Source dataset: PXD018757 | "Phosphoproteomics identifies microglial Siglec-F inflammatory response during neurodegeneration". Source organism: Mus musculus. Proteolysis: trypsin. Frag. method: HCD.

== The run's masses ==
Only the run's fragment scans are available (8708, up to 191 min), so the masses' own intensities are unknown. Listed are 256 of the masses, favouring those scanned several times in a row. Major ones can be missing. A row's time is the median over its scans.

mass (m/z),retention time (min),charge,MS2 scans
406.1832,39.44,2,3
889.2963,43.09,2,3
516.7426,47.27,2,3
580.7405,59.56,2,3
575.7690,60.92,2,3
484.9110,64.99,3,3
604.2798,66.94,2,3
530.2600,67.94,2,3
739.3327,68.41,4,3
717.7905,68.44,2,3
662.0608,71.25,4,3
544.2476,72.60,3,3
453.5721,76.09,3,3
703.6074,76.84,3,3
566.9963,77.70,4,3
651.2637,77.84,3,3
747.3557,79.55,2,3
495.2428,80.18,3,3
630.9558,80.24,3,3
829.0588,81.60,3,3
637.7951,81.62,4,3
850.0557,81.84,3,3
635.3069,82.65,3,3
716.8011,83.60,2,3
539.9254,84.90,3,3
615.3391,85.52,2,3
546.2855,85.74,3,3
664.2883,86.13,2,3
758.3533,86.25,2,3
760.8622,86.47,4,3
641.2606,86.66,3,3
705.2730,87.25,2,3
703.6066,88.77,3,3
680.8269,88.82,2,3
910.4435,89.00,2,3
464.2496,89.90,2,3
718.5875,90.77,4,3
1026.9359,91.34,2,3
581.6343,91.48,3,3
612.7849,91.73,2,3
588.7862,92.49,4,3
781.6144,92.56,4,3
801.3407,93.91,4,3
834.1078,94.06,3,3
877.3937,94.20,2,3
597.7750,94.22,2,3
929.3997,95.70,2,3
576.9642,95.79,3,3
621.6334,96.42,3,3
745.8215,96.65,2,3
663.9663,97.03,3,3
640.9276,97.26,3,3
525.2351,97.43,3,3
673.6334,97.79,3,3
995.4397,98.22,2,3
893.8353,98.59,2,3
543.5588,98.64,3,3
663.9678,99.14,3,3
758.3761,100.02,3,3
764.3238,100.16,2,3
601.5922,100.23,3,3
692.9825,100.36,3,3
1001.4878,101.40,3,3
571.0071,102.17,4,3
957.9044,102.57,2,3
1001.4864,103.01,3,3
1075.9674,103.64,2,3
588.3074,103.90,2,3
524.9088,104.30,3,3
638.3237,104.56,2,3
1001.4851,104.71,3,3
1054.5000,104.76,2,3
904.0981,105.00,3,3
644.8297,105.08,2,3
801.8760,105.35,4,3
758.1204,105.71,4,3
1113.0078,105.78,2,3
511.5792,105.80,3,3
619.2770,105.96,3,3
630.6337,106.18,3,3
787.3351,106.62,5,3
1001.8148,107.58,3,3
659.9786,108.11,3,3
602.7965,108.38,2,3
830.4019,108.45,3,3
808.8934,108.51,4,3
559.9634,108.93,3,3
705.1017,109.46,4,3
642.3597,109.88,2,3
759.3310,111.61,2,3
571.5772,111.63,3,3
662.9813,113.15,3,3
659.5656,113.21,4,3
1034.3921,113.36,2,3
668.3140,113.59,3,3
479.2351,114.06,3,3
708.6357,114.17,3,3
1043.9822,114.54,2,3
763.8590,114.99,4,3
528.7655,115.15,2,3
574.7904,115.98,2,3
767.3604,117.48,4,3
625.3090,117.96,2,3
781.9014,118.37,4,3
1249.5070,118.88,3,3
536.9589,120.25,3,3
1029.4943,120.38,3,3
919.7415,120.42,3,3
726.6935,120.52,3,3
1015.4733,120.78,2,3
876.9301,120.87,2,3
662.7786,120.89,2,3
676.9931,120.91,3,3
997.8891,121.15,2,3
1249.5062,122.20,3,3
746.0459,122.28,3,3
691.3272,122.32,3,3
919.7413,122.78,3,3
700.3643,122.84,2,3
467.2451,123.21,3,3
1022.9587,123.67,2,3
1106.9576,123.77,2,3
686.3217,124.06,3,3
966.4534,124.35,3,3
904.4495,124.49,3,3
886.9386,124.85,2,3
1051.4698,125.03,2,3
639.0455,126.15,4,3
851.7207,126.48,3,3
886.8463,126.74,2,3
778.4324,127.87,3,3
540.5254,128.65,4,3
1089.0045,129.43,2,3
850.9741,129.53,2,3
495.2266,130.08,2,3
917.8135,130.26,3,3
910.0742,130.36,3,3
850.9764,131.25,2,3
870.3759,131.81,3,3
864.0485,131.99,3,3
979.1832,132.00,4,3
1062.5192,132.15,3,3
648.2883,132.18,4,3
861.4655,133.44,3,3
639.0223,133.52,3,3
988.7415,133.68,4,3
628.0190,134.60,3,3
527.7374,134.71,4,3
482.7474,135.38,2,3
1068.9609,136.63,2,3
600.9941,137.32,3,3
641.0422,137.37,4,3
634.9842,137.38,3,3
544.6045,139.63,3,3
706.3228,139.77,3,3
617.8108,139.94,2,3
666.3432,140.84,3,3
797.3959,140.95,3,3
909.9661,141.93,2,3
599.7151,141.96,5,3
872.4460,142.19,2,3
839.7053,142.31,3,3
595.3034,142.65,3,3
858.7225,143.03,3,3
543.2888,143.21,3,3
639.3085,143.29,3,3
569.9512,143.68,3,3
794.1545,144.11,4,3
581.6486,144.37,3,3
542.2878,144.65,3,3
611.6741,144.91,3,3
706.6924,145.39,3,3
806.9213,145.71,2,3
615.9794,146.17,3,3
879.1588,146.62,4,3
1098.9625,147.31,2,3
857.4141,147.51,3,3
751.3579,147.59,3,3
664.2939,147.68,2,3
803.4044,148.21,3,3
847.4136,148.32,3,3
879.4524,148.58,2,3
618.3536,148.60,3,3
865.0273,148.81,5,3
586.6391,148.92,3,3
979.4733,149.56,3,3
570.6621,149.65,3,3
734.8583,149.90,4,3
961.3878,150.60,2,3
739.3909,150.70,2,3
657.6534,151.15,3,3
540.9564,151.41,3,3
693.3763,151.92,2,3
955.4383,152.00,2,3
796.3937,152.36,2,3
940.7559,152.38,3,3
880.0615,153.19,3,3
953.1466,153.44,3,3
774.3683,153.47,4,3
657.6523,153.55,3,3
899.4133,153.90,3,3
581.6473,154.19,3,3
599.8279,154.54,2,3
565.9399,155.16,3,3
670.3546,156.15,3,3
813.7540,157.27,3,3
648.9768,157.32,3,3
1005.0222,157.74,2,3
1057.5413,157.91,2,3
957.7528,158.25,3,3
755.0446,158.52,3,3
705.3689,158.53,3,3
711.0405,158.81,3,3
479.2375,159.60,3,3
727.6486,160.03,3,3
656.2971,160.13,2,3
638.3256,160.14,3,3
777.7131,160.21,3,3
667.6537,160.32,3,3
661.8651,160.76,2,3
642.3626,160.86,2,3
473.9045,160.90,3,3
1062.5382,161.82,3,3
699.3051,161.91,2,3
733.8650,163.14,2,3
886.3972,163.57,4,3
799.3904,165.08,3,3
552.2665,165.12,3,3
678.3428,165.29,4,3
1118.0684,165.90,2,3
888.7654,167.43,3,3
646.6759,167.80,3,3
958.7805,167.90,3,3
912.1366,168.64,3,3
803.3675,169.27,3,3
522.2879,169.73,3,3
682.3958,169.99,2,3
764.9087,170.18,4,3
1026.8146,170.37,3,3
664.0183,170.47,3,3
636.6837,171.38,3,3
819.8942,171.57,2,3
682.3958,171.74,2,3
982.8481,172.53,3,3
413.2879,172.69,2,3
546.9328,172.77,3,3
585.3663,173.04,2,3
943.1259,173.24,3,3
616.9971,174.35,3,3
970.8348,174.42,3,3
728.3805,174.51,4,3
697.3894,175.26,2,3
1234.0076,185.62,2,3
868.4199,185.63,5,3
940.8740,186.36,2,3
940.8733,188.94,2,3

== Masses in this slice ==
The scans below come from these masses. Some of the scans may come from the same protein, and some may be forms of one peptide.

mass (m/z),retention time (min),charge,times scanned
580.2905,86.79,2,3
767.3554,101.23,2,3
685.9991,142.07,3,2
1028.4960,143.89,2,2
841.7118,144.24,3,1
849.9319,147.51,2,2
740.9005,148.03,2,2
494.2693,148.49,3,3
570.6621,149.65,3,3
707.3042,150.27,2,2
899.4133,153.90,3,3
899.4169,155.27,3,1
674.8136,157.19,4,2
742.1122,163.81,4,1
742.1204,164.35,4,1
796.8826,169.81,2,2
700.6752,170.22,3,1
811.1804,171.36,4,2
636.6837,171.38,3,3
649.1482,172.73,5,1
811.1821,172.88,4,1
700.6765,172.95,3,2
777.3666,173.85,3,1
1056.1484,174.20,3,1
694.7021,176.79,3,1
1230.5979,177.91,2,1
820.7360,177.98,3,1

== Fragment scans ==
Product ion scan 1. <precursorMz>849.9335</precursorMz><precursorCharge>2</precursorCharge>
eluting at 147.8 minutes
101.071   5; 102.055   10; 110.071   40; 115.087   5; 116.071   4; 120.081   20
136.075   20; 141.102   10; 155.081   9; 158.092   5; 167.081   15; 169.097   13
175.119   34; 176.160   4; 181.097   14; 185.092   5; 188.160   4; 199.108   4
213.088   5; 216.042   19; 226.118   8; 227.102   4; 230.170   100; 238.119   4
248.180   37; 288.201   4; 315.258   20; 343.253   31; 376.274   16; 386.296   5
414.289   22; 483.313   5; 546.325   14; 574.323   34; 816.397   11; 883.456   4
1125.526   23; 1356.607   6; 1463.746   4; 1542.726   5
Possible sequences:
#1 [TMT6plex]-LAC[Carbamidomethyl]PPDY[Phospho]ALTLR (almost certain)
Source protein: Neuroligin 4-like (Nlgn4l, B0F2B4)
Peak labels: 136.075 -> imm(Y), 158.092 -> y1-NH3, 175.119 -> y1, 216.042 -> imm(Y(ph)), 230.170 -> tag ion, 288.201 -> y2, 315.258 -> a1, 343.253 -> b1, 386.296 -> a2, 414.289 -> b2, 546.325 -> a3, 574.323 -> b3, 816.397 -> y6, 883.456 -> b6, 1125.526 -> y9, 1356.607 -> y11

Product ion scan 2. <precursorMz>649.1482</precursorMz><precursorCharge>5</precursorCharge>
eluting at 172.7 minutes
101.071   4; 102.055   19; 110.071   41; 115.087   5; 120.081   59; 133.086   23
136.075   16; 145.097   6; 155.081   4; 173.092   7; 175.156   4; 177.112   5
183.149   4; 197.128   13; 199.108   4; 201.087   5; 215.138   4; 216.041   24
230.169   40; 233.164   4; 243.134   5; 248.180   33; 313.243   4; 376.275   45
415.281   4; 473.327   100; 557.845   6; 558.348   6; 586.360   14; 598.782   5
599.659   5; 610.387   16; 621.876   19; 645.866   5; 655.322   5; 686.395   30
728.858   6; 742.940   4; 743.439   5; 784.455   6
Possible sequences:
#1 [TMT6plex]-K[TMT6plex]IEIGDGAELTAEFLY[Phospho]DEVHPK[TMT6plex] (almost certain)
Source protein: Twinfilin-2 (Twf2, Q9Z0P5)
Peak labels: 102.055 -> imm(E), 110.071 -> imm(H), 120.081 -> imm(F), 136.075 -> imm(Y), 145.097 -> internal TA-CO, 155.081 -> internal TA-H2O, 173.092 -> internal TA, 197.128 -> internal LT-H2O, 201.087 -> internal AE, 215.138 -> internal LT, 216.041 -> imm(Y(ph)), 230.169 -> tag ion, 243.134 -> internal IE, 376.275 -> y1, 415.281 -> b3^2+, 473.327 -> y2, 557.845 -> b6^2+, 558.348 -> b6^2+ iso1, 586.360 -> b7^2+, 598.782 -> y7^2+, 610.387 -> y3, 621.876 -> b8^2+, 655.322 -> y8^2+, 686.395 -> b9^2+, 728.858 -> y9^2+, 742.940 -> b10^2+, 743.439 -> b10^2+ iso1, 784.455 -> b11-H2O^2+

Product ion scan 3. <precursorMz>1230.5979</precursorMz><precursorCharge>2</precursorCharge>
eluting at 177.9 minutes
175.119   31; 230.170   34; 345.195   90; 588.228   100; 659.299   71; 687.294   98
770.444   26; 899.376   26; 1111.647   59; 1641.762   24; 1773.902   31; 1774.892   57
Possible sequences:
#1 [TMT6plex]-DY[Phospho]VPDTYADVIEALSNPIR (highly likely)
Source protein: 1-phosphatidylinositol 4,5-bisphosphate phosphodiesterase beta-1 (Plcb1, Q9Z1B3)
Peak labels: 175.119 -> y1, 230.170 -> tag ion, 345.195 -> b1, 588.228 -> b2, 659.299 -> a3, 687.294 -> b3, 770.444 -> y7, 899.376 -> b5, 1111.647 -> y10, 1773.902 -> y16, 1774.892 -> y16 iso1

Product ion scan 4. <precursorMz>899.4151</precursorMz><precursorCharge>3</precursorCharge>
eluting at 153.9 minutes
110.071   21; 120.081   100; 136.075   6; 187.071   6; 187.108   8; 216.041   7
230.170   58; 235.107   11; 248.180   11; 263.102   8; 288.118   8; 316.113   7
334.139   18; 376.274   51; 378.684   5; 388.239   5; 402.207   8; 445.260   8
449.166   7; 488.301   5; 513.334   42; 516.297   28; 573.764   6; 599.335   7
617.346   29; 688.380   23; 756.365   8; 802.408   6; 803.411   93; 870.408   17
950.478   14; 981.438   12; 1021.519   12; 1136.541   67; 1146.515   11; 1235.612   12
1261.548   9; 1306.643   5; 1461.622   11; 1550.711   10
Possible sequences:
#1 [TMT6plex]-GTGATADFADVAEDFENY[Phospho]HK[TMT6plex] (almost certain)
Source protein: Neuropilin and tolloid-like protein 1 (Neto1, Q8R4I7)
Peak labels: 110.071 -> imm(H), 120.081 -> imm(F), 136.075 -> imm(Y), 187.071 -> internal AD, 216.041 -> imm(Y(ph)), 230.170 -> tag ion, 235.107 -> internal DF-CO, 263.102 -> internal DF, 288.118 -> internal TAD, 316.113 -> internal AED, 334.139 -> internal ADF, 376.274 -> y1, 378.684 -> y3^2+, 388.239 -> b2, 445.260 -> b3, 449.166 -> internal DFAD, 488.301 -> a4, 513.334 -> y2, 516.297 -> b4, 573.764 -> y6^2+, 599.335 -> b5-H2O, 617.346 -> b5, 688.380 -> b6, 756.365 -> y3, 803.411 -> b7, 870.408 -> y4, 950.478 -> b8, 981.438 -> y5-H2O, 1021.519 -> b9, 1136.541 -> b10, 1146.515 -> y6, 1235.612 -> b11, 1261.548 -> y7, 1306.643 -> b12, 1461.622 -> y9, 1550.711 -> b14

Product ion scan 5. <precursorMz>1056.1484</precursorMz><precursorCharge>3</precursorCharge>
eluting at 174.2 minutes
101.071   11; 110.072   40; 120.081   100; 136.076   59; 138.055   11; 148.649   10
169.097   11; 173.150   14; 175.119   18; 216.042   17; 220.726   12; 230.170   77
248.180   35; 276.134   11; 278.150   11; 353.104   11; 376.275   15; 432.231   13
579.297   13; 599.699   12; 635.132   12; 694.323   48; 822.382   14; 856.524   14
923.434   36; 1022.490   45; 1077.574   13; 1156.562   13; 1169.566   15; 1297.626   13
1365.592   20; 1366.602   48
Possible sequences:
#1 [TMT6plex]-SDFDQTVFQEVFEPPHY[Phospho]ELC[Carbamidomethyl]TLR (highly likely)
#2 [TMT6plex]-SDFDQTVFQEVFEPPHYELC[Carbamidomethyl]T[Phospho]LR (less likely)
Source protein: Neuropilin and tolloid-like protein 1 (Neto1, Q8R4I7)
Peak labels (top candidate): 101.071 -> imm(Q), 110.072 -> imm(H), 120.081 -> imm(F), 136.076 -> imm(Y), 175.119 -> y1, 216.042 -> imm(Y(ph)), 230.170 -> tag ion, 276.134 -> internal FQ, 432.231 -> b2, 579.297 -> b3, 694.323 -> b4, 822.382 -> b5, 923.434 -> b6, 1022.490 -> b7, 1169.566 -> b8, 1297.626 -> b9, 1365.592 -> y10

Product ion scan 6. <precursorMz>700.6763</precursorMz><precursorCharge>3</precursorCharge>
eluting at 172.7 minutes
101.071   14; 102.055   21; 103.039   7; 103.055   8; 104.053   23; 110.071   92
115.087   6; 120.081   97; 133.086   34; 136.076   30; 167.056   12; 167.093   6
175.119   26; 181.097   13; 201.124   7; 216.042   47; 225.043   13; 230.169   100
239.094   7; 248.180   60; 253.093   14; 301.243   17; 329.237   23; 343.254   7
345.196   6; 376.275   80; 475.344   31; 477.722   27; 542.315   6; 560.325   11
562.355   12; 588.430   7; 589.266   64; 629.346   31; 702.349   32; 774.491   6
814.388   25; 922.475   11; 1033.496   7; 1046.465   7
Possible sequences:
#1 [TMT6plex]-DEDLHDILDY[Phospho]WK[TMT6plex] (almost certain)
Source protein: Protein phosphatase 1 regulatory subunit 29 (Elfn2, Q68FM6) (or a close relative)
Peak labels: 102.055 -> imm(E), 110.071 -> imm(H), 136.076 -> imm(Y), 216.042 -> imm(Y(ph)), 230.169 -> tag ion, 345.196 -> b1, 376.275 -> y1, 477.722 -> b6^2+, 562.355 -> y2, 589.266 -> b3, 702.349 -> b4, 1033.496 -> y5

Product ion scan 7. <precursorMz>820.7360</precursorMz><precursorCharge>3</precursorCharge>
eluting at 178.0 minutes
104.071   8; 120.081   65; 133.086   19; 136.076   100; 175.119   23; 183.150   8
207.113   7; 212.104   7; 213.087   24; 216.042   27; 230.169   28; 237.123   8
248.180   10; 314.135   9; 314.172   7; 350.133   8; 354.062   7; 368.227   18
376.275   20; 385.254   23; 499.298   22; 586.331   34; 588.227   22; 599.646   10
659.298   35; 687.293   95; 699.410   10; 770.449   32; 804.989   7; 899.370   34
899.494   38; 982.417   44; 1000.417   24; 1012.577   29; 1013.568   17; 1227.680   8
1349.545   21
Same neutral mass as scan 3, at another charge and at about the same time. Recurring here: scan 3's b2, b3, b5, y1 and y7.
Possible sequences:
#1 [TMT6plex]-DY[Phospho]VPDTYADVIEALSNPIR (almost certain)
Source protein: 1-phosphatidylinositol 4,5-bisphosphate phosphodiesterase beta-1 (Plcb1, Q9Z1B3)
Peak labels: 136.076 -> imm(Y), 175.119 -> y1, 212.104 -> internal NP, 213.087 -> internal PD, 216.042 -> imm(Y(ph)), 230.169 -> tag ion, 314.135 -> internal PDT, 314.172 -> internal IEA, 350.133 -> internal YAD, 368.227 -> y3-NH3, 385.254 -> y3, 499.298 -> y4, 586.331 -> y5, 588.227 -> b2, 659.298 -> a3, 687.293 -> b3, 699.410 -> y6, 770.449 -> y7, 899.370 -> b5, 899.494 -> y8, 982.417 -> b6-H2O, 1000.417 -> b6, 1012.577 -> y9, 1349.545 -> b9

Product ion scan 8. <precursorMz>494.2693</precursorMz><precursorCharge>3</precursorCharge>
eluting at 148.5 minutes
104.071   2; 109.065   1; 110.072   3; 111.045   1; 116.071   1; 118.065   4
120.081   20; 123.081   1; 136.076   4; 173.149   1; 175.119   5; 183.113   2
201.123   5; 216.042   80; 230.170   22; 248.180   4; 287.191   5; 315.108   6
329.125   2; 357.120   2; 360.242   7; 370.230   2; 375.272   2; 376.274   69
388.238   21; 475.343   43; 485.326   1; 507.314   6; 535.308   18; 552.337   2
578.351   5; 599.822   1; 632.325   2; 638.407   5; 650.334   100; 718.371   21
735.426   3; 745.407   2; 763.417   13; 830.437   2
Possible sequences:
#1 [TMT6plex]-GTFDIY[Phospho]VK[TMT6plex] (almost certain)
Source protein: cAMP-dependent protein kinase type II-beta regulatory subunit (Prkar2b, P31324)
Peak labels: 120.081 -> imm(F), 136.076 -> imm(Y), 216.042 -> imm(Y(ph)), 230.170 -> tag ion, 287.191 -> b1, 329.125 -> internal IY[Phospho]-CO, 357.120 -> internal IY[Phospho], 360.242 -> a2, 370.230 -> b2-H2O, 376.274 -> y1, 388.238 -> b2, 475.343 -> y2, 507.314 -> a3, 535.308 -> b3, 632.325 -> b4-H2O, 650.334 -> b4, 718.371 -> y3, 735.426 -> a5, 745.407 -> b5-H2O, 763.417 -> b5

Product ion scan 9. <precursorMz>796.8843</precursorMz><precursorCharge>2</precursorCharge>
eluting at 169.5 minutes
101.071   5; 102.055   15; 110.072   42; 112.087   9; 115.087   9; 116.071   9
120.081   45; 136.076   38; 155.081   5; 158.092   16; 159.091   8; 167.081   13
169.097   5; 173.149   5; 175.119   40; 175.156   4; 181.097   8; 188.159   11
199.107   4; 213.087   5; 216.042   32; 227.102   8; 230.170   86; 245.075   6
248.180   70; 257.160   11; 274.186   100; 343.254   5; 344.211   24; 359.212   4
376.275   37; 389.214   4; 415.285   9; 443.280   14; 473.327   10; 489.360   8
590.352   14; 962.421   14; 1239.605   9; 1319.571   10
Possible sequences:
#1 [TMT6plex]-NVFY[Phospho]ELEDVR (almost certain)
Source protein: SRC kinase signaling inhibitor 1 (Srcin1, Q9QWI6)
Peak labels: 102.055 -> imm(E), 112.087 -> imm(R-NH3), 120.081 -> imm(F), 136.076 -> imm(Y), 158.092 -> y1-NH3, 175.119 -> y1, 216.042 -> imm(Y(ph)), 230.170 -> tag ion, 245.075 -> internal ED, 257.160 -> y2-NH3, 274.186 -> y2, 344.211 -> b1, 389.214 -> y3, 415.285 -> a2, 443.280 -> b2, 590.352 -> b3, 962.421 -> b5, 1319.571 -> b8

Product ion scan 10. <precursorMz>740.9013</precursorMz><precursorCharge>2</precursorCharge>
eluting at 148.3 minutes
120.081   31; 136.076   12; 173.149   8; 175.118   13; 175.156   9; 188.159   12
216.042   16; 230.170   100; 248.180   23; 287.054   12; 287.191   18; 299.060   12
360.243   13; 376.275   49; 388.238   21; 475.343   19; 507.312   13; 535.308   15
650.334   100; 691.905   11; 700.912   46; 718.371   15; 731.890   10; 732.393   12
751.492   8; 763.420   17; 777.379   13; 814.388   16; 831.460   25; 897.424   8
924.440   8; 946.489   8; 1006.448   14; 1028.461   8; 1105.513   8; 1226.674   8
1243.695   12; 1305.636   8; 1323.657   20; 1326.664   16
The same neutral mass as scan 8, at another charge and at about the same time. Shared peaks include that scan's b1, b2, b3, b4, b5, y1, y2 and y3.
Possible sequences:
#1 [TMT6plex]-GTFDIY[Phospho]VK[TMT6plex] (almost certain)
Source protein: cAMP-dependent protein kinase type II-beta regulatory subunit (Prkar2b, P31324)
Peak labels: 120.081 -> imm(F), 136.076 -> imm(Y), 216.042 -> imm(Y(ph)), 230.170 -> tag ion, 287.191 -> b1, 360.243 -> a2, 376.275 -> y1, 388.238 -> b2, 475.343 -> y2, 507.312 -> a3, 535.308 -> b3, 650.334 -> b4, 691.905 -> precursor-H3PO4^2+, 718.371 -> y3, 731.890 -> precursor-H2O^2+, 732.393 -> precursor-H2O^2+ iso1, 763.420 -> b5, 831.460 -> y4, 946.489 -> y5, 1006.448 -> b6, 1105.513 -> b7

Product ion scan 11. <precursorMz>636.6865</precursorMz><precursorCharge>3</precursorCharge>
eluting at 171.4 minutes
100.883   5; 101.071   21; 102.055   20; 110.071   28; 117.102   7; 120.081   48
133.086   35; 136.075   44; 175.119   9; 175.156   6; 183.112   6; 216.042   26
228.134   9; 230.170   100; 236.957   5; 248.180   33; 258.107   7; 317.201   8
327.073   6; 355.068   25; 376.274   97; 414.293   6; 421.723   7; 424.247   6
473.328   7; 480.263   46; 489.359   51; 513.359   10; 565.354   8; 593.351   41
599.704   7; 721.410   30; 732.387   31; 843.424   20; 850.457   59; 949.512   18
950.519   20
Possible sequences:
#1 [TMT6plex]-SYIQEVVQY[Phospho]IK[TMT6plex] (almost certain)
Source protein: 1-phosphatidylinositol 4,5-bisphosphate phosphodiesterase beta-1 (Plcb1, Q9Z1B3)
Peak labels: 101.071 -> imm(Q), 102.055 -> imm(E), 136.075 -> imm(Y), 216.042 -> imm(Y(ph)), 228.134 -> internal VQ, 230.170 -> tag ion, 258.107 -> internal QE, 317.201 -> b1, 376.274 -> y1, 480.263 -> b2, 489.359 -> y2, 565.354 -> a3, 593.351 -> b3, 721.410 -> b4, 732.387 -> y3, 843.424 -> y4-NH3, 850.457 -> b5, 949.512 -> b6, 950.519 -> b6 iso1

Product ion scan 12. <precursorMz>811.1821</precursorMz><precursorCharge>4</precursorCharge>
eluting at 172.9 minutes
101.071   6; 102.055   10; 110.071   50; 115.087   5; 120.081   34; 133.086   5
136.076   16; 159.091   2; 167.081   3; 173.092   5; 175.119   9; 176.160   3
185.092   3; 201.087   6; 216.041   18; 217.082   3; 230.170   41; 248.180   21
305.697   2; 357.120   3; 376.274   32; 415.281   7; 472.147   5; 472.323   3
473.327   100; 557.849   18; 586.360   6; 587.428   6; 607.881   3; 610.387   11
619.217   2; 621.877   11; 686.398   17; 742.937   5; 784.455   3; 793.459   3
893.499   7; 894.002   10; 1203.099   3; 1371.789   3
Same neutral mass as scan 2, in a different charge state and at about the same time. Recurring here: that scan's b6^2+, b7^2+, b8^2+, b9^2+, b10^2+, y1, y2 and y3.
Possible sequences:
#1 [TMT6plex]-K[TMT6plex]IEIGDGAELTAEFLY[Phospho]DEVHPK[TMT6plex] (almost certain)
Source protein: Twinfilin-2 (Twf2, Q9Z0P5)
Peak labels: 102.055 -> imm(E), 110.071 -> imm(H), 120.081 -> imm(F), 136.076 -> imm(Y), 173.092 -> internal TA, 201.087 -> internal AE, 216.041 -> imm(Y(ph)), 230.170 -> tag ion, 305.697 -> y3^2+, 357.120 -> internal LY[Phospho], 376.274 -> y1, 415.281 -> b3^2+, 472.147 -> internal LY[Phospho]D, 473.327 -> y2, 557.849 -> b6^2+, 586.360 -> b7^2+, 587.428 -> b1, 610.387 -> y3, 619.217 -> internal FLY[Phospho]D, 621.877 -> b8^2+, 686.398 -> b9^2+, 742.937 -> b10^2+, 784.455 -> b11-H2O^2+, 793.459 -> b11^2+, 893.499 -> b13^2+, 894.002 -> b13^2+ iso1, 1371.789 -> b9

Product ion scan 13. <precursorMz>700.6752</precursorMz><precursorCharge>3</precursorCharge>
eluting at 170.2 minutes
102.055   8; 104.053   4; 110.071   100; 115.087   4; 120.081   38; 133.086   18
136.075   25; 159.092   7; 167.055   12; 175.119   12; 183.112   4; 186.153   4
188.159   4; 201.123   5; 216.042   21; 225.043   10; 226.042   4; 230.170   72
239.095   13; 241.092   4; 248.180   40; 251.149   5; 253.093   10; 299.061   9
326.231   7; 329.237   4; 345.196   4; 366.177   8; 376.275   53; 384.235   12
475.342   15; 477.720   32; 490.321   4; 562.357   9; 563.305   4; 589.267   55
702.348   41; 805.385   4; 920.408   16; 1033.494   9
The same precursor as scan 6, but 2 min earlier. The peaks in common include scan 6's b1, b3, b4, b6^2+, y1, y2 and y5.
Possible sequences:
#1 [TMT6plex]-DEDLHDILDY[Phospho]WK[TMT6plex] (almost certain)
Source protein: Protein phosphatase 1 regulatory subunit 29 (Elfn2, Q68FM6) (or a close relative)
Peak labels: 102.055 -> imm(E), 110.071 -> imm(H), 136.075 -> imm(Y), 159.092 -> imm(W), 216.042 -> imm(Y(ph)), 230.170 -> tag ion, 251.149 -> internal LH, 253.093 -> internal HD, 345.196 -> b1, 366.177 -> internal DLH, 376.275 -> y1, 477.720 -> b6^2+, 562.357 -> y2, 589.267 -> b3, 702.348 -> b4, 805.385 -> y3, 920.408 -> y4, 1033.494 -> y5

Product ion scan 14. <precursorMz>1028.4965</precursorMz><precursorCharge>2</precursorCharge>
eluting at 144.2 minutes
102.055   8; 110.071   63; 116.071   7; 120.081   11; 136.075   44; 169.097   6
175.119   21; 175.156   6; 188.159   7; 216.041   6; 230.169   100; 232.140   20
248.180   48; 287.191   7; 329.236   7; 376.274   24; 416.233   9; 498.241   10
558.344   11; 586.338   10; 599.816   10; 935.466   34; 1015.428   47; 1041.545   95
Possible sequences:
#1 [TMT6plex]-GEGLY[Phospho]ADPYGLLHEGR (highly likely)
Source protein: SRC kinase signaling inhibitor 1 (Srcin1, Q9QWI6)
Peak labels: 102.055 -> imm(E), 110.071 -> imm(H), 136.075 -> imm(Y), 175.119 -> y1, 216.041 -> imm(Y(ph)), 230.169 -> tag ion, 232.140 -> y2, 287.191 -> b1, 416.233 -> b2, 498.241 -> y4, 558.344 -> a4, 586.338 -> b4, 1015.428 -> b7, 1041.545 -> y9

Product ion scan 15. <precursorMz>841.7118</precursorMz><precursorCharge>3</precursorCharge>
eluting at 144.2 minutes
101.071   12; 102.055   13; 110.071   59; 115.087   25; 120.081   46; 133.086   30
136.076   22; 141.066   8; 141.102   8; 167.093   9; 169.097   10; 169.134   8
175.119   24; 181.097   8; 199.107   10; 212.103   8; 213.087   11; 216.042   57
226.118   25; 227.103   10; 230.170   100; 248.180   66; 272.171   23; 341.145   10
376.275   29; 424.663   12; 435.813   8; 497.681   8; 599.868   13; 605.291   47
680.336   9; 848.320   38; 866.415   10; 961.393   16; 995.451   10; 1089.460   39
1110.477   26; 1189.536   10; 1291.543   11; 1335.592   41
Possible sequences:
#1 [TMT6plex]-SC[Carbamidomethyl]QY[Phospho]LQVPQDEWSGYTPR (almost certain)
Source protein: Disks large-associated protein 1 (Dlgap1, Q9D415)
Peak labels: 101.071 -> imm(Q), 102.055 -> imm(E), 136.076 -> imm(Y), 175.119 -> y1, 216.042 -> imm(Y(ph)), 230.170 -> tag ion, 272.171 -> y2, 341.145 -> internal PQD, 605.291 -> b3, 680.336 -> y6, 848.320 -> b4, 866.415 -> y7, 961.393 -> b5, 995.451 -> y8, 1089.460 -> b6, 1110.477 -> y9, 1335.592 -> y11

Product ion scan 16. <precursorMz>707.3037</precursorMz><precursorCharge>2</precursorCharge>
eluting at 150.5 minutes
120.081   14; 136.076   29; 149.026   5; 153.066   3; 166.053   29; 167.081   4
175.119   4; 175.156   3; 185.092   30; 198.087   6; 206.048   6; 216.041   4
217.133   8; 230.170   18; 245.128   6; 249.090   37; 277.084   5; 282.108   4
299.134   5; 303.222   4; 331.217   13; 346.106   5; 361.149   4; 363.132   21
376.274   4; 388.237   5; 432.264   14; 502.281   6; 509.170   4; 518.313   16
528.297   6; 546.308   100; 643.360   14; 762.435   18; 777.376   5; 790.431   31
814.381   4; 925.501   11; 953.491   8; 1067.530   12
Possible sequences:
#1 [TMT6plex]-TTNPFYNT[Phospho]M[Oxidation] (almost certain)
Source protein: Protein phosphatase Slingshot homolog 2 (Ssh2, Q5SW75)
Peak labels: 120.081 -> imm(F), 136.076 -> imm(Y), 166.053 -> y1, 217.133 -> internal PF-CO, 230.170 -> tag ion, 245.128 -> internal PF, 249.090 -> y2-H3PO4, 303.222 -> a1, 331.217 -> b1, 363.132 -> y3-H3PO4, 432.264 -> b2, 518.313 -> a3, 528.297 -> b3-H2O, 546.308 -> b3, 643.360 -> b4, 762.435 -> a5, 790.431 -> b5, 925.501 -> a6, 953.491 -> b6, 1067.530 -> b7

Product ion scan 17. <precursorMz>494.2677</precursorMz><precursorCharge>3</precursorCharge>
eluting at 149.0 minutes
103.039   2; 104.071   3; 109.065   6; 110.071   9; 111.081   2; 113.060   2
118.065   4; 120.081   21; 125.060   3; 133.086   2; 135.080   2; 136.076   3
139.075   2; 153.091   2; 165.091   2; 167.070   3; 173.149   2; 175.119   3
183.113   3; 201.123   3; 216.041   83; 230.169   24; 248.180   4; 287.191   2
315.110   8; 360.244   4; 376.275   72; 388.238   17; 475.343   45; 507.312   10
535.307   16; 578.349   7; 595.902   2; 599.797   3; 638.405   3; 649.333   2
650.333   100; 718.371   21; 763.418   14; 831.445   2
The same precursor as scan 8. Shared peaks include scan 8's b1, b2, b3, b4, b5, y1, y2 and y3.
Possible sequences:
#1 [TMT6plex]-GTFDIY[Phospho]VK[TMT6plex] (almost certain)
Source protein: cAMP-dependent protein kinase type II-beta regulatory subunit (Prkar2b, P31324)
Peak labels: 120.081 -> imm(F), 136.076 -> imm(Y), 216.041 -> imm(Y(ph)), 230.169 -> tag ion, 287.191 -> b1, 360.244 -> a2, 376.275 -> y1, 388.238 -> b2, 475.343 -> y2, 507.312 -> a3, 535.307 -> b3, 650.333 -> b4, 718.371 -> y3, 763.418 -> b5

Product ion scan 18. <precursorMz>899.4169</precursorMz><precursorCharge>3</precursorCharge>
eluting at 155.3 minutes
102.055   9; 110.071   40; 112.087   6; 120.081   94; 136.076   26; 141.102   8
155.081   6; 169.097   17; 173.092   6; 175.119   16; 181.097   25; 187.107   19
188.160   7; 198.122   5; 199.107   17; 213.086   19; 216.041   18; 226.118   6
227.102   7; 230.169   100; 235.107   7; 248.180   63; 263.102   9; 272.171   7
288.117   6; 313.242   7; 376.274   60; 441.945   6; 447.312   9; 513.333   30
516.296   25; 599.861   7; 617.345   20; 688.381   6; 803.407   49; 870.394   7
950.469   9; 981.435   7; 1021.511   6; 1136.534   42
The same precursor as scan 4. The peaks in common include that scan's b5, b6, b7, b8, b9, b10, y1 and y2.
Possible sequences:
#1 [TMT6plex]-GTGATADFADVAEDFENY[Phospho]HK[TMT6plex] (almost certain)
Source protein: Neuropilin and tolloid-like protein 1 (Neto1, Q8R4I7)
Peak labels: 102.055 -> imm(E), 110.071 -> imm(H), 120.081 -> imm(F), 136.076 -> imm(Y), 155.081 -> internal AT-H2O, 173.092 -> internal AT, 216.041 -> imm(Y(ph)), 230.169 -> tag ion, 235.107 -> internal DF-CO, 263.102 -> internal DF, 288.117 -> internal TAD, 376.274 -> y1, 513.333 -> y2, 516.296 -> b4, 617.345 -> b5, 688.381 -> b6, 803.407 -> b7, 950.469 -> b8, 981.435 -> y5-H2O, 1021.511 -> b9, 1136.534 -> b10

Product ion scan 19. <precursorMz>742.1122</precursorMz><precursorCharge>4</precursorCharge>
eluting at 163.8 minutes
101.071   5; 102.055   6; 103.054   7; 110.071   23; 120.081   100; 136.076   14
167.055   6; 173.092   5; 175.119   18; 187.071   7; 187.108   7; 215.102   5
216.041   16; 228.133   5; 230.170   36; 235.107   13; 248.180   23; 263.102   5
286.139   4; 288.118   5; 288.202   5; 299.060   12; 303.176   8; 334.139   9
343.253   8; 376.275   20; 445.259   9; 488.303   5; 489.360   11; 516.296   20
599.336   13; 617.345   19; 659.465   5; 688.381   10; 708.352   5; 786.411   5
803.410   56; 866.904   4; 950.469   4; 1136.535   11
Against scan 18, the neutral mass is about 269.19 Da heavier. The peaks in common include that scan's b4, b5, b6, b7, b8 and b10.
Possible sequences:
#1 [TMT6plex]-GTGATADFADVAEDFENY[Phospho]HK[TMT6plex]LR (highly likely)
Source protein: Neuropilin and tolloid-like protein 1 (Neto1, Q8R4I7)
Peak labels: 102.055 -> imm(E), 110.071 -> imm(H), 120.081 -> imm(F), 136.076 -> imm(Y), 173.092 -> internal AT, 175.119 -> y1, 187.071 -> internal AD, 187.108 -> internal DV-CO, 215.102 -> internal DV, 216.041 -> imm(Y(ph)), 230.170 -> tag ion, 235.107 -> internal DF-CO, 263.102 -> internal DF, 286.139 -> internal ADV, 288.118 -> internal TAD, 288.202 -> y2, 334.139 -> internal ADF, 445.259 -> b3, 488.303 -> a4, 516.296 -> b4, 599.336 -> b5-H2O, 617.345 -> b5, 688.381 -> b6, 708.352 -> y8^2+, 803.410 -> b7, 950.469 -> b8, 1136.535 -> b10

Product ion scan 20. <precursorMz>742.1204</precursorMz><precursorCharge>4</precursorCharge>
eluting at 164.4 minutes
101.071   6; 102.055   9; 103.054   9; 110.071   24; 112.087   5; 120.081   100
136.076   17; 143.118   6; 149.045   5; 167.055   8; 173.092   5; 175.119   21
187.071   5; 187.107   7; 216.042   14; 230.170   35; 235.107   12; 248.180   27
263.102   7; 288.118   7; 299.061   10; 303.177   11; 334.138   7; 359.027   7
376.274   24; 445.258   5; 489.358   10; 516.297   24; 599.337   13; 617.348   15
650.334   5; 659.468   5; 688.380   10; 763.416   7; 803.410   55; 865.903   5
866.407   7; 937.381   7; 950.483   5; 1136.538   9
Same precursor as scan 19. The peaks in common include scan 19's b3, b4, b5, b6, b7, b8, b10 and y1.
Possible sequences:
#1 [TMT6plex]-GTGATADFADVAEDFENY[Phospho]HK[TMT6plex]LR (highly likely)
Source protein: Neuropilin and tolloid-like protein 1 (Neto1, Q8R4I7)
Peak labels: 102.055 -> imm(E), 110.071 -> imm(H), 112.087 -> imm(R-NH3), 120.081 -> imm(F), 136.076 -> imm(Y), 173.092 -> internal AT, 175.119 -> y1, 187.071 -> internal AD, 216.042 -> imm(Y(ph)), 230.170 -> tag ion, 235.107 -> internal DF-CO, 263.102 -> internal DF, 288.118 -> internal TAD, 334.138 -> internal ADF, 445.258 -> b3, 516.297 -> b4, 599.337 -> b5-H2O, 617.348 -> b5, 688.380 -> b6, 803.410 -> b7, 865.903 -> y11^2+, 866.407 -> y11^2+ iso1, 950.483 -> b8, 1136.538 -> b10

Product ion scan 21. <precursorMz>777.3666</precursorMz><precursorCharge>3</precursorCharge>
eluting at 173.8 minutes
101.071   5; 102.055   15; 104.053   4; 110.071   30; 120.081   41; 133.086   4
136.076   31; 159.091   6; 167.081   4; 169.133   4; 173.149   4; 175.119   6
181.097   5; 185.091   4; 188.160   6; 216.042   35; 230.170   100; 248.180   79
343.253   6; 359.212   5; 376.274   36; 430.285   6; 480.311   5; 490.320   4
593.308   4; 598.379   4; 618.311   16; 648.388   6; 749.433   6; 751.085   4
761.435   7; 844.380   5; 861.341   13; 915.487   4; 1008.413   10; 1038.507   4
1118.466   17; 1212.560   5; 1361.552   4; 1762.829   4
Possible sequences:
#1 [TMT6plex]-EMQY[Phospho]FMQQWTGTNK[TMT6plex] (almost certain)
Source protein: Microtubule-associated protein 1B (Map1b, P14873)
Peak labels: 101.071 -> imm(Q), 102.055 -> imm(E), 104.053 -> imm(M), 120.081 -> imm(F), 136.076 -> imm(Y), 159.091 -> imm(W), 216.042 -> imm(Y(ph)), 230.170 -> tag ion, 359.212 -> b1, 376.274 -> y1, 490.320 -> y2, 618.311 -> b3, 648.388 -> y4, 749.433 -> y5, 861.341 -> b4, 1008.413 -> b5

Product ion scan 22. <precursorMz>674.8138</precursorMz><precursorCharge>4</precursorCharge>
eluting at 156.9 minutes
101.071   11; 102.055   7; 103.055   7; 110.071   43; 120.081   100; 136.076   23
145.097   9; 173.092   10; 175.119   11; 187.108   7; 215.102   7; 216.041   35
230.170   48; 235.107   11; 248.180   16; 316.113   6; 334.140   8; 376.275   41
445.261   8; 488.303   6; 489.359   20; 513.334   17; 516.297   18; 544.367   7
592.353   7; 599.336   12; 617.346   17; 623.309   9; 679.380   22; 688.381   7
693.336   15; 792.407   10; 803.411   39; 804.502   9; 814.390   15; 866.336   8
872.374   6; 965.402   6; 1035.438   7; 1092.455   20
Same neutral mass as scan 4, at another charge, but 3 min later. Recurring here: scan 4's b3, b4, b5, b6, b7, y1 and y2.
Possible sequences:
#1 [TMT6plex]-GTGATADFADVAEDFENY[Phospho]HK[TMT6plex] (highly likely)
Source protein: Neuropilin and tolloid-like protein 1 (Neto1, Q8R4I7)
Peak labels: 102.055 -> imm(E), 110.071 -> imm(H), 120.081 -> imm(F), 136.076 -> imm(Y), 145.097 -> internal AT-CO, 173.092 -> internal AT, 187.108 -> internal DV-CO, 215.102 -> internal DV, 216.041 -> imm(Y(ph)), 230.170 -> tag ion, 316.113 -> internal AED, 334.140 -> internal ADF, 376.275 -> y1, 445.261 -> b3, 488.303 -> a4, 513.334 -> y2, 516.297 -> b4, 599.336 -> b5-H2O, 617.346 -> b5, 688.381 -> b6, 803.411 -> b7

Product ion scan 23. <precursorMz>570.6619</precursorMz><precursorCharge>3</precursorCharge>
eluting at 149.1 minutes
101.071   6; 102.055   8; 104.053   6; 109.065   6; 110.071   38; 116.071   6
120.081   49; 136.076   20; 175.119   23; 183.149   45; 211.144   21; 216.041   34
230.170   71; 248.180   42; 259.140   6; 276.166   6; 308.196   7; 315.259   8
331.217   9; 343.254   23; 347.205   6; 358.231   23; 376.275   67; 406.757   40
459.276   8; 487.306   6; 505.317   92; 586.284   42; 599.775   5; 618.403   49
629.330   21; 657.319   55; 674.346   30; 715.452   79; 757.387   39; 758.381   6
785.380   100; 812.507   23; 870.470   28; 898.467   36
Possible sequences:
#1 [TMT6plex]-LY[Phospho]AQIPPIEK[TMT6plex] (almost certain)
Source protein: Dynein axonemal light chain 1 (Dnal1, Q05A62)
Peak labels: 101.071 -> imm(Q), 102.055 -> imm(E), 136.076 -> imm(Y), 183.149 -> internal IP-CO, 211.144 -> internal IP, 216.041 -> imm(Y(ph)), 230.170 -> tag ion, 308.196 -> internal IPP, 315.259 -> a1, 343.254 -> b1, 358.231 -> y4^2+, 376.275 -> y1, 406.757 -> y5^2+, 487.306 -> y2-H2O, 505.317 -> y2, 586.284 -> b2, 618.403 -> y3, 629.330 -> a3, 657.319 -> b3, 715.452 -> y4, 757.387 -> a4, 785.380 -> b4, 812.507 -> y5, 870.470 -> a5, 898.467 -> b5

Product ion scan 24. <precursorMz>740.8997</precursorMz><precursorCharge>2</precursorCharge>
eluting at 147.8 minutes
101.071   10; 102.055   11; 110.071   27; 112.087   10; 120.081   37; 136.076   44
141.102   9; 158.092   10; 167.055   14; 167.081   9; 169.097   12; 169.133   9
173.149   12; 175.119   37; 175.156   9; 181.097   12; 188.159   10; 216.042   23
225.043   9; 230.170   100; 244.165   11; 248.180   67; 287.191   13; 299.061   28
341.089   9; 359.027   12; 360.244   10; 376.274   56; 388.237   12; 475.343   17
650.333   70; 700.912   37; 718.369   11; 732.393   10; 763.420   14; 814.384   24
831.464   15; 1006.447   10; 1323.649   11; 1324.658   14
Same neutral mass as scan 8, at another charge. Shared peaks include scan 8's b1, b2, b4, b5, y1, y2 and y3.
Possible sequences:
#1 [TMT6plex]-GTFDIY[Phospho]VK[TMT6plex] (almost certain)
Source protein: cAMP-dependent protein kinase type II-beta regulatory subunit (Prkar2b, P31324)
Peak labels: 120.081 -> imm(F), 136.076 -> imm(Y), 216.042 -> imm(Y(ph)), 230.170 -> tag ion, 287.191 -> b1, 360.244 -> a2, 376.274 -> y1, 388.237 -> b2, 475.343 -> y2, 650.333 -> b4, 718.369 -> y3, 763.420 -> b5, 831.464 -> y4, 1006.447 -> b6

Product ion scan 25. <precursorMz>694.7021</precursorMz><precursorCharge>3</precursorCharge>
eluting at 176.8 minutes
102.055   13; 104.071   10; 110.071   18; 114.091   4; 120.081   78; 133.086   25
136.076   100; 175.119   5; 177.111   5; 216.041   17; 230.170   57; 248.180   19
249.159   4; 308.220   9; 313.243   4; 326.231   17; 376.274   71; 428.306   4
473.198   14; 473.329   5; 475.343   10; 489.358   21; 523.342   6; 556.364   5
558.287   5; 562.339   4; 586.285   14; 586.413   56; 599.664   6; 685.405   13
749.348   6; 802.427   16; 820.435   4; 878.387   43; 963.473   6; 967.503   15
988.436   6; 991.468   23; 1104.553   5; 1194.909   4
Possible sequences:
#1 [TMT6plex]-Y[Phospho]LYELLYNDPIK[TMT6plex] (almost certain)
Source protein: Gamma-aminobutyric acid type B receptor subunit 1 (Gabbr1, Q9WV18)
Peak labels: 102.055 -> imm(E), 136.076 -> imm(Y), 216.041 -> imm(Y(ph)), 230.170 -> tag ion, 376.274 -> y1, 473.198 -> b1, 489.358 -> y2, 558.287 -> a2, 586.285 -> b2, 586.413 -> y3, 749.348 -> b3, 878.387 -> b4, 963.473 -> a5, 991.468 -> b5, 1104.553 -> b6

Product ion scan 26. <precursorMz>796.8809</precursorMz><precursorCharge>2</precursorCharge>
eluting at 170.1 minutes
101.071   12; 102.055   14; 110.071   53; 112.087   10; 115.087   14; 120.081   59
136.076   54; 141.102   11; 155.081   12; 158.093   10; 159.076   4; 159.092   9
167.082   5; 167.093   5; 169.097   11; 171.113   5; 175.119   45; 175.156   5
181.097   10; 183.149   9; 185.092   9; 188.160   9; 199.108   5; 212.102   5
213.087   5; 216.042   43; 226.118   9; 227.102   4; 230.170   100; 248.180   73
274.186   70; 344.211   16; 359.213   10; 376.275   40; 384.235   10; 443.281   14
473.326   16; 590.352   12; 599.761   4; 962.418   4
Same precursor as scan 9. Shared peaks include scan 9's b1, b2, b3, b5, y1 and y2.
Possible sequences:
#1 [TMT6plex]-NVFY[Phospho]ELEDVR (almost certain)
Source protein: SRC kinase signaling inhibitor 1 (Srcin1, Q9QWI6)
Peak labels: 102.055 -> imm(E), 112.087 -> imm(R-NH3), 120.081 -> imm(F), 136.076 -> imm(Y), 158.093 -> y1-NH3, 175.119 -> y1, 216.042 -> imm(Y(ph)), 230.170 -> tag ion, 274.186 -> y2, 344.211 -> b1, 443.281 -> b2, 590.352 -> b3, 962.418 -> b5

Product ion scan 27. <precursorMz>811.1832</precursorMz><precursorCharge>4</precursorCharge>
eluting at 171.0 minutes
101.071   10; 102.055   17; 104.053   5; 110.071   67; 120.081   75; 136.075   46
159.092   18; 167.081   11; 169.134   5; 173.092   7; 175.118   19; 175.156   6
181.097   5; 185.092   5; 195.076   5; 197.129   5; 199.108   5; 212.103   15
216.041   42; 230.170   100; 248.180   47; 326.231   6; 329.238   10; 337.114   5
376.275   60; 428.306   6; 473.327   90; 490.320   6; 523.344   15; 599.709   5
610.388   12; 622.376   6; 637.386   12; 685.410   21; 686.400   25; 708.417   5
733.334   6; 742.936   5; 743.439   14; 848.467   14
The same neutral mass as scan 2, in a different charge state, but 2 min earlier. The peaks in common include that scan's b9^2+, b10^2+, y1, y2 and y3.
Possible sequences:
#1 [TMT6plex]-K[TMT6plex]IEIGDGAELTAEFLY[Phospho]DEVHPK[TMT6plex] (about even)
Source protein: Twinfilin-2 (Twf2, Q9Z0P5), if the peptide is right
Peak labels: 102.055 -> imm(E), 110.071 -> imm(H), 120.081 -> imm(F), 136.075 -> imm(Y), 173.092 -> internal TA, 216.041 -> imm(Y(ph)), 230.170 -> tag ion, 376.275 -> y1, 473.327 -> y2, 610.388 -> y3, 686.400 -> b9^2+, 742.936 -> b10^2+

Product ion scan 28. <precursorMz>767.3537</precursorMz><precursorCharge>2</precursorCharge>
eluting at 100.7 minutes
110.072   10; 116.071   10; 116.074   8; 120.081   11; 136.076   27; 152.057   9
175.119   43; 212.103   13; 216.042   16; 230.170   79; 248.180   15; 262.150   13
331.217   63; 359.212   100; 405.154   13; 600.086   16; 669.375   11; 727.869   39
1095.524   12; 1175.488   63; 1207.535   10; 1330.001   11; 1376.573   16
Possible sequences: no peptide assigned

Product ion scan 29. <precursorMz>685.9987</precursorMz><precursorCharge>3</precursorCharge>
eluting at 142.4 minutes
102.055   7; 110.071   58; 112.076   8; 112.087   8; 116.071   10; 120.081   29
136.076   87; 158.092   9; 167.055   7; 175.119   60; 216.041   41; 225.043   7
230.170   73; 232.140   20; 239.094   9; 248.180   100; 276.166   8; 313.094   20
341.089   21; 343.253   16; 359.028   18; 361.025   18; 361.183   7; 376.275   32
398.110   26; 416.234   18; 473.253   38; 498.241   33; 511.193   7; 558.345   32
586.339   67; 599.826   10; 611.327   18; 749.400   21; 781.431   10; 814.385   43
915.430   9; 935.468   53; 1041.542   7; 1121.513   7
Same neutral mass as scan 14, at another charge, but 2 min earlier. A modification may sit on another residue here, which would move the fragments between the two sites. Shared peaks include that scan's b2, b4, y1, y2 and y4.
Possible sequences:
#1 [TMT6plex]-GEGLYADPY[Phospho]GLLHEGR (almost certain)
Source protein: SRC kinase signaling inhibitor 1 (Srcin1, Q9QWI6)
Peak labels: 102.055 -> imm(E), 110.071 -> imm(H), 112.087 -> imm(R-NH3), 136.076 -> imm(Y), 158.092 -> y1-NH3, 175.119 -> y1, 216.041 -> imm(Y(ph)), 230.170 -> tag ion, 232.140 -> y2, 313.094 -> internal PY[Phospho]-CO, 341.089 -> internal PY[Phospho], 361.183 -> y3, 398.110 -> internal PY[Phospho]G, 416.234 -> b2, 473.253 -> b3, 498.241 -> y4, 511.193 -> internal PY[Phospho]GL, 558.345 -> a4, 586.339 -> b4, 611.327 -> y5, 749.400 -> b5, 781.431 -> y7, 935.468 -> b7, 1121.513 -> y9

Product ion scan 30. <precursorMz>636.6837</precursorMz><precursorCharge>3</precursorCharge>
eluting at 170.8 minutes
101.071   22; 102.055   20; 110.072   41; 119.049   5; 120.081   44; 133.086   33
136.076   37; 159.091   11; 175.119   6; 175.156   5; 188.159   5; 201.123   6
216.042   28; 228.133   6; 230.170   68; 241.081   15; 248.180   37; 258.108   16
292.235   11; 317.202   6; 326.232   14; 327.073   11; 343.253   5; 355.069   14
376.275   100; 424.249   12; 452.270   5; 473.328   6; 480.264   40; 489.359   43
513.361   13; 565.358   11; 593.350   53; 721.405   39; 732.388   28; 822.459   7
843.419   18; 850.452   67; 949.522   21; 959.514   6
The same precursor as scan 11. Recurring here: scan 11's b2, b3, b4, b5, b6, y1, y2 and y3.
Possible sequences:
#1 [TMT6plex]-SYIQEVVQY[Phospho]IK[TMT6plex] (almost certain)
Source protein: 1-phosphatidylinositol 4,5-bisphosphate phosphodiesterase beta-1 (Plcb1, Q9Z1B3)
Peak labels: 101.071 -> imm(Q), 102.055 -> imm(E), 136.076 -> imm(Y), 216.042 -> imm(Y(ph)), 228.133 -> internal VQ, 230.170 -> tag ion, 258.108 -> internal QE, 317.202 -> b1, 376.275 -> y1, 452.270 -> a2, 480.264 -> b2, 489.359 -> y2, 565.358 -> a3, 593.350 -> b3, 721.405 -> b4, 732.388 -> y3, 822.459 -> a5, 843.419 -> y4-NH3, 850.452 -> b5, 949.522 -> b6, 959.514 -> y5

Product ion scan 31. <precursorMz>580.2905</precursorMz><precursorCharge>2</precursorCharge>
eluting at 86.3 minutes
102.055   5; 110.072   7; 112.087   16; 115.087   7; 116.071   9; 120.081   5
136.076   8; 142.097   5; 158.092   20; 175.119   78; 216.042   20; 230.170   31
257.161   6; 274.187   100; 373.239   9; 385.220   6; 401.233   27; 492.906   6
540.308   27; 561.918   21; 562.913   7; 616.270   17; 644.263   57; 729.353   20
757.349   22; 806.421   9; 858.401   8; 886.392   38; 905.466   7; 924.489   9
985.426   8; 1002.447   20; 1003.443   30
Possible sequences:
#1 [TMT6plex]-GNY[Phospho]IEVR (almost certain)
Source protein: Protein phosphatase 1 regulatory subunit 29 (Elfn2, Q68FM6) (or a close relative)
Peak labels: 102.055 -> imm(E), 112.087 -> imm(R-NH3), 136.076 -> imm(Y), 158.092 -> y1-NH3, 175.119 -> y1, 216.042 -> imm(Y(ph)), 230.170 -> tag ion, 257.161 -> y2-NH3, 274.187 -> y2, 373.239 -> a2, 385.220 -> y3-H2O, 401.233 -> b2, 616.270 -> a3, 644.263 -> b3, 729.353 -> a4, 757.349 -> b4, 858.401 -> a5, 886.392 -> b5

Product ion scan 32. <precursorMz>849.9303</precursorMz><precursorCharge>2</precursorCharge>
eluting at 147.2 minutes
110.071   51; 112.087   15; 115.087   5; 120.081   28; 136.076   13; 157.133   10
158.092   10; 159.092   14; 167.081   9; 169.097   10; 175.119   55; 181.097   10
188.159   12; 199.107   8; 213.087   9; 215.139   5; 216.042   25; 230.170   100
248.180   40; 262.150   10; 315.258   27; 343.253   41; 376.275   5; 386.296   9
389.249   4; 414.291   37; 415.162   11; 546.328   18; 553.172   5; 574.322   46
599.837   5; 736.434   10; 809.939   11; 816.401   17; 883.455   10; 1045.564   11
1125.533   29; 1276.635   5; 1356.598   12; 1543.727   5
The same precursor as scan 1. Recurring here: that scan's b1, b2, b3, b6, y1, y6, y9 and y11.
Possible sequences:
#1 [TMT6plex]-LAC[Carbamidomethyl]PPDY[Phospho]ALTLR (almost certain)
Source protein: Neuroligin 4-like (Nlgn4l, B0F2B4)
Peak labels: 112.087 -> imm(R-NH3), 136.076 -> imm(Y), 158.092 -> y1-NH3, 175.119 -> y1, 213.087 -> internal PD, 215.139 -> internal LT, 216.042 -> imm(Y(ph)), 230.170 -> tag ion, 315.258 -> a1, 343.253 -> b1, 386.296 -> a2, 389.249 -> y3, 414.291 -> b2, 546.328 -> a3, 553.172 -> internal PPDY[Phospho], 574.322 -> b3, 816.401 -> y6, 883.455 -> b6, 1125.533 -> y9, 1356.598 -> y11

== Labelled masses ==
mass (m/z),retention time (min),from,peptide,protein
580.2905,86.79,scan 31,[TMT6plex]-GNY[Phospho]IEVR,Elfn2 (or a close relative)
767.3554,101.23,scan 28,unassigned,-
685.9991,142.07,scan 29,[TMT6plex]-GEGLYADPY[Phospho]GLLHEGR,Srcin1
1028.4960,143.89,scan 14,[TMT6plex]-GEGLY[Phospho]ADPYGLLHEGR,Srcin1
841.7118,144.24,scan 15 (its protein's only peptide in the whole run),[TMT6plex]-SC[Carbamidomethyl]QY[Phospho]LQVPQDEWSGYTPR,Dlgap1 (rests on one peptide)
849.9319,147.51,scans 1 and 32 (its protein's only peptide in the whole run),[TMT6plex]-LAC[Carbamidomethyl]PPDY[Phospho]ALTLR,Nlgn4l (rests on one peptide)
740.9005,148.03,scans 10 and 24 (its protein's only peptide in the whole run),[TMT6plex]-GTFDIY[Phospho]VK[TMT6plex],Prkar2b (rests on one peptide)
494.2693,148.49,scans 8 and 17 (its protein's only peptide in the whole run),[TMT6plex]-GTFDIY[Phospho]VK[TMT6plex],Prkar2b (rests on one peptide)
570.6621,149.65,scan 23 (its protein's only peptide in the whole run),[TMT6plex]-LY[Phospho]AQIPPIEK[TMT6plex],Dnal1 (rests on one peptide)
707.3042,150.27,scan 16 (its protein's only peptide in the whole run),[TMT6plex]-TTNPFYNT[Phospho]M[Oxidation],Ssh2 (rests on one peptide)
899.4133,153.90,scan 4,[TMT6plex]-GTGATADFADVAEDFENY[Phospho]HK[TMT6plex],Neto1
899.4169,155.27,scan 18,[TMT6plex]-GTGATADFADVAEDFENY[Phospho]HK[TMT6plex],Neto1
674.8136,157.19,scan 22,[TMT6plex]-GTGATADFADVAEDFENY[Phospho]HK[TMT6plex],Neto1
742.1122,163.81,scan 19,[TMT6plex]-GTGATADFADVAEDFENY[Phospho]HK[TMT6plex]LR,Neto1
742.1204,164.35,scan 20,[TMT6plex]-GTGATADFADVAEDFENY[Phospho]HK[TMT6plex]LR,Neto1
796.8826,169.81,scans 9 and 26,[TMT6plex]-NVFY[Phospho]ELEDVR,Srcin1
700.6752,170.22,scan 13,[TMT6plex]-DEDLHDILDY[Phospho]WK[TMT6plex],Elfn2 (or a close relative)
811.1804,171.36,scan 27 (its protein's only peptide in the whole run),[TMT6plex]-K[TMT6plex]IEIGDGAELTAEFLY[Phospho]DEVHPK[TMT6plex] (uncertain),"Twf2, if the peptide is right (rests on one peptide)"
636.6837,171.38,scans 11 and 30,[TMT6plex]-SYIQEVVQY[Phospho]IK[TMT6plex],Plcb1
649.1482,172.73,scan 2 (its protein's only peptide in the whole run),[TMT6plex]-K[TMT6plex]IEIGDGAELTAEFLY[Phospho]DEVHPK[TMT6plex],Twf2 (rests on one peptide)
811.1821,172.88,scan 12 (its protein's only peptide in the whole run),[TMT6plex]-K[TMT6plex]IEIGDGAELTAEFLY[Phospho]DEVHPK[TMT6plex],Twf2 (rests on one peptide)
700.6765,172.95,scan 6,[TMT6plex]-DEDLHDILDY[Phospho]WK[TMT6plex],Elfn2 (or a close relative)
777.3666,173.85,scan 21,[TMT6plex]-EMQY[Phospho]FMQQWTGTNK[TMT6plex],Map1b
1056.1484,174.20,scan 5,[TMT6plex]-SDFDQTVFQEVFEPPHY[Phospho]ELC[Carbamidomethyl]TLR (site uncertain),Neto1
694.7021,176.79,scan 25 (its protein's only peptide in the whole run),[TMT6plex]-Y[Phospho]LYELLYNDPIK[TMT6plex],Gabbr1 (rests on one peptide)
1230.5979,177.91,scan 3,[TMT6plex]-DY[Phospho]VPDTYADVIEALSNPIR,Plcb1
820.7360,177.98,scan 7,[TMT6plex]-DY[Phospho]VPDTYADVIEALSNPIR,Plcb1

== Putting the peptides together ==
- Scans 3, 7, 11 and 30: 2 peptides of 1-phosphatidylinositol 4,5-bisphosphate phosphodiesterase beta-1 (Plcb1, Q9Z1B3). These scans cover residues 797-815 and 1101-1111 of its 1216 residues.
- Scans 4, 5, 18, 19, 20 and 22: 3 peptides of Neuropilin and tolloid-like protein 1 (Neto1, Q8R4I7). These scans cover residues 377-421 of its 533 residues.
- Scans 6, 13 and 31: 2 peptides of Protein phosphatase 1 regulatory subunit 29 (Elfn2, Q68FM6). These scans cover residues 500-506 and 804-815 of its 823 residues. Each could also come from a close relative.
- Scans 9, 14, 26 and 29: 2 peptides of SRC kinase signaling inhibitor 1 (Srcin1, Q9QWI6). These scans cover residues 306-315 and 460-475 of its 1250 residues.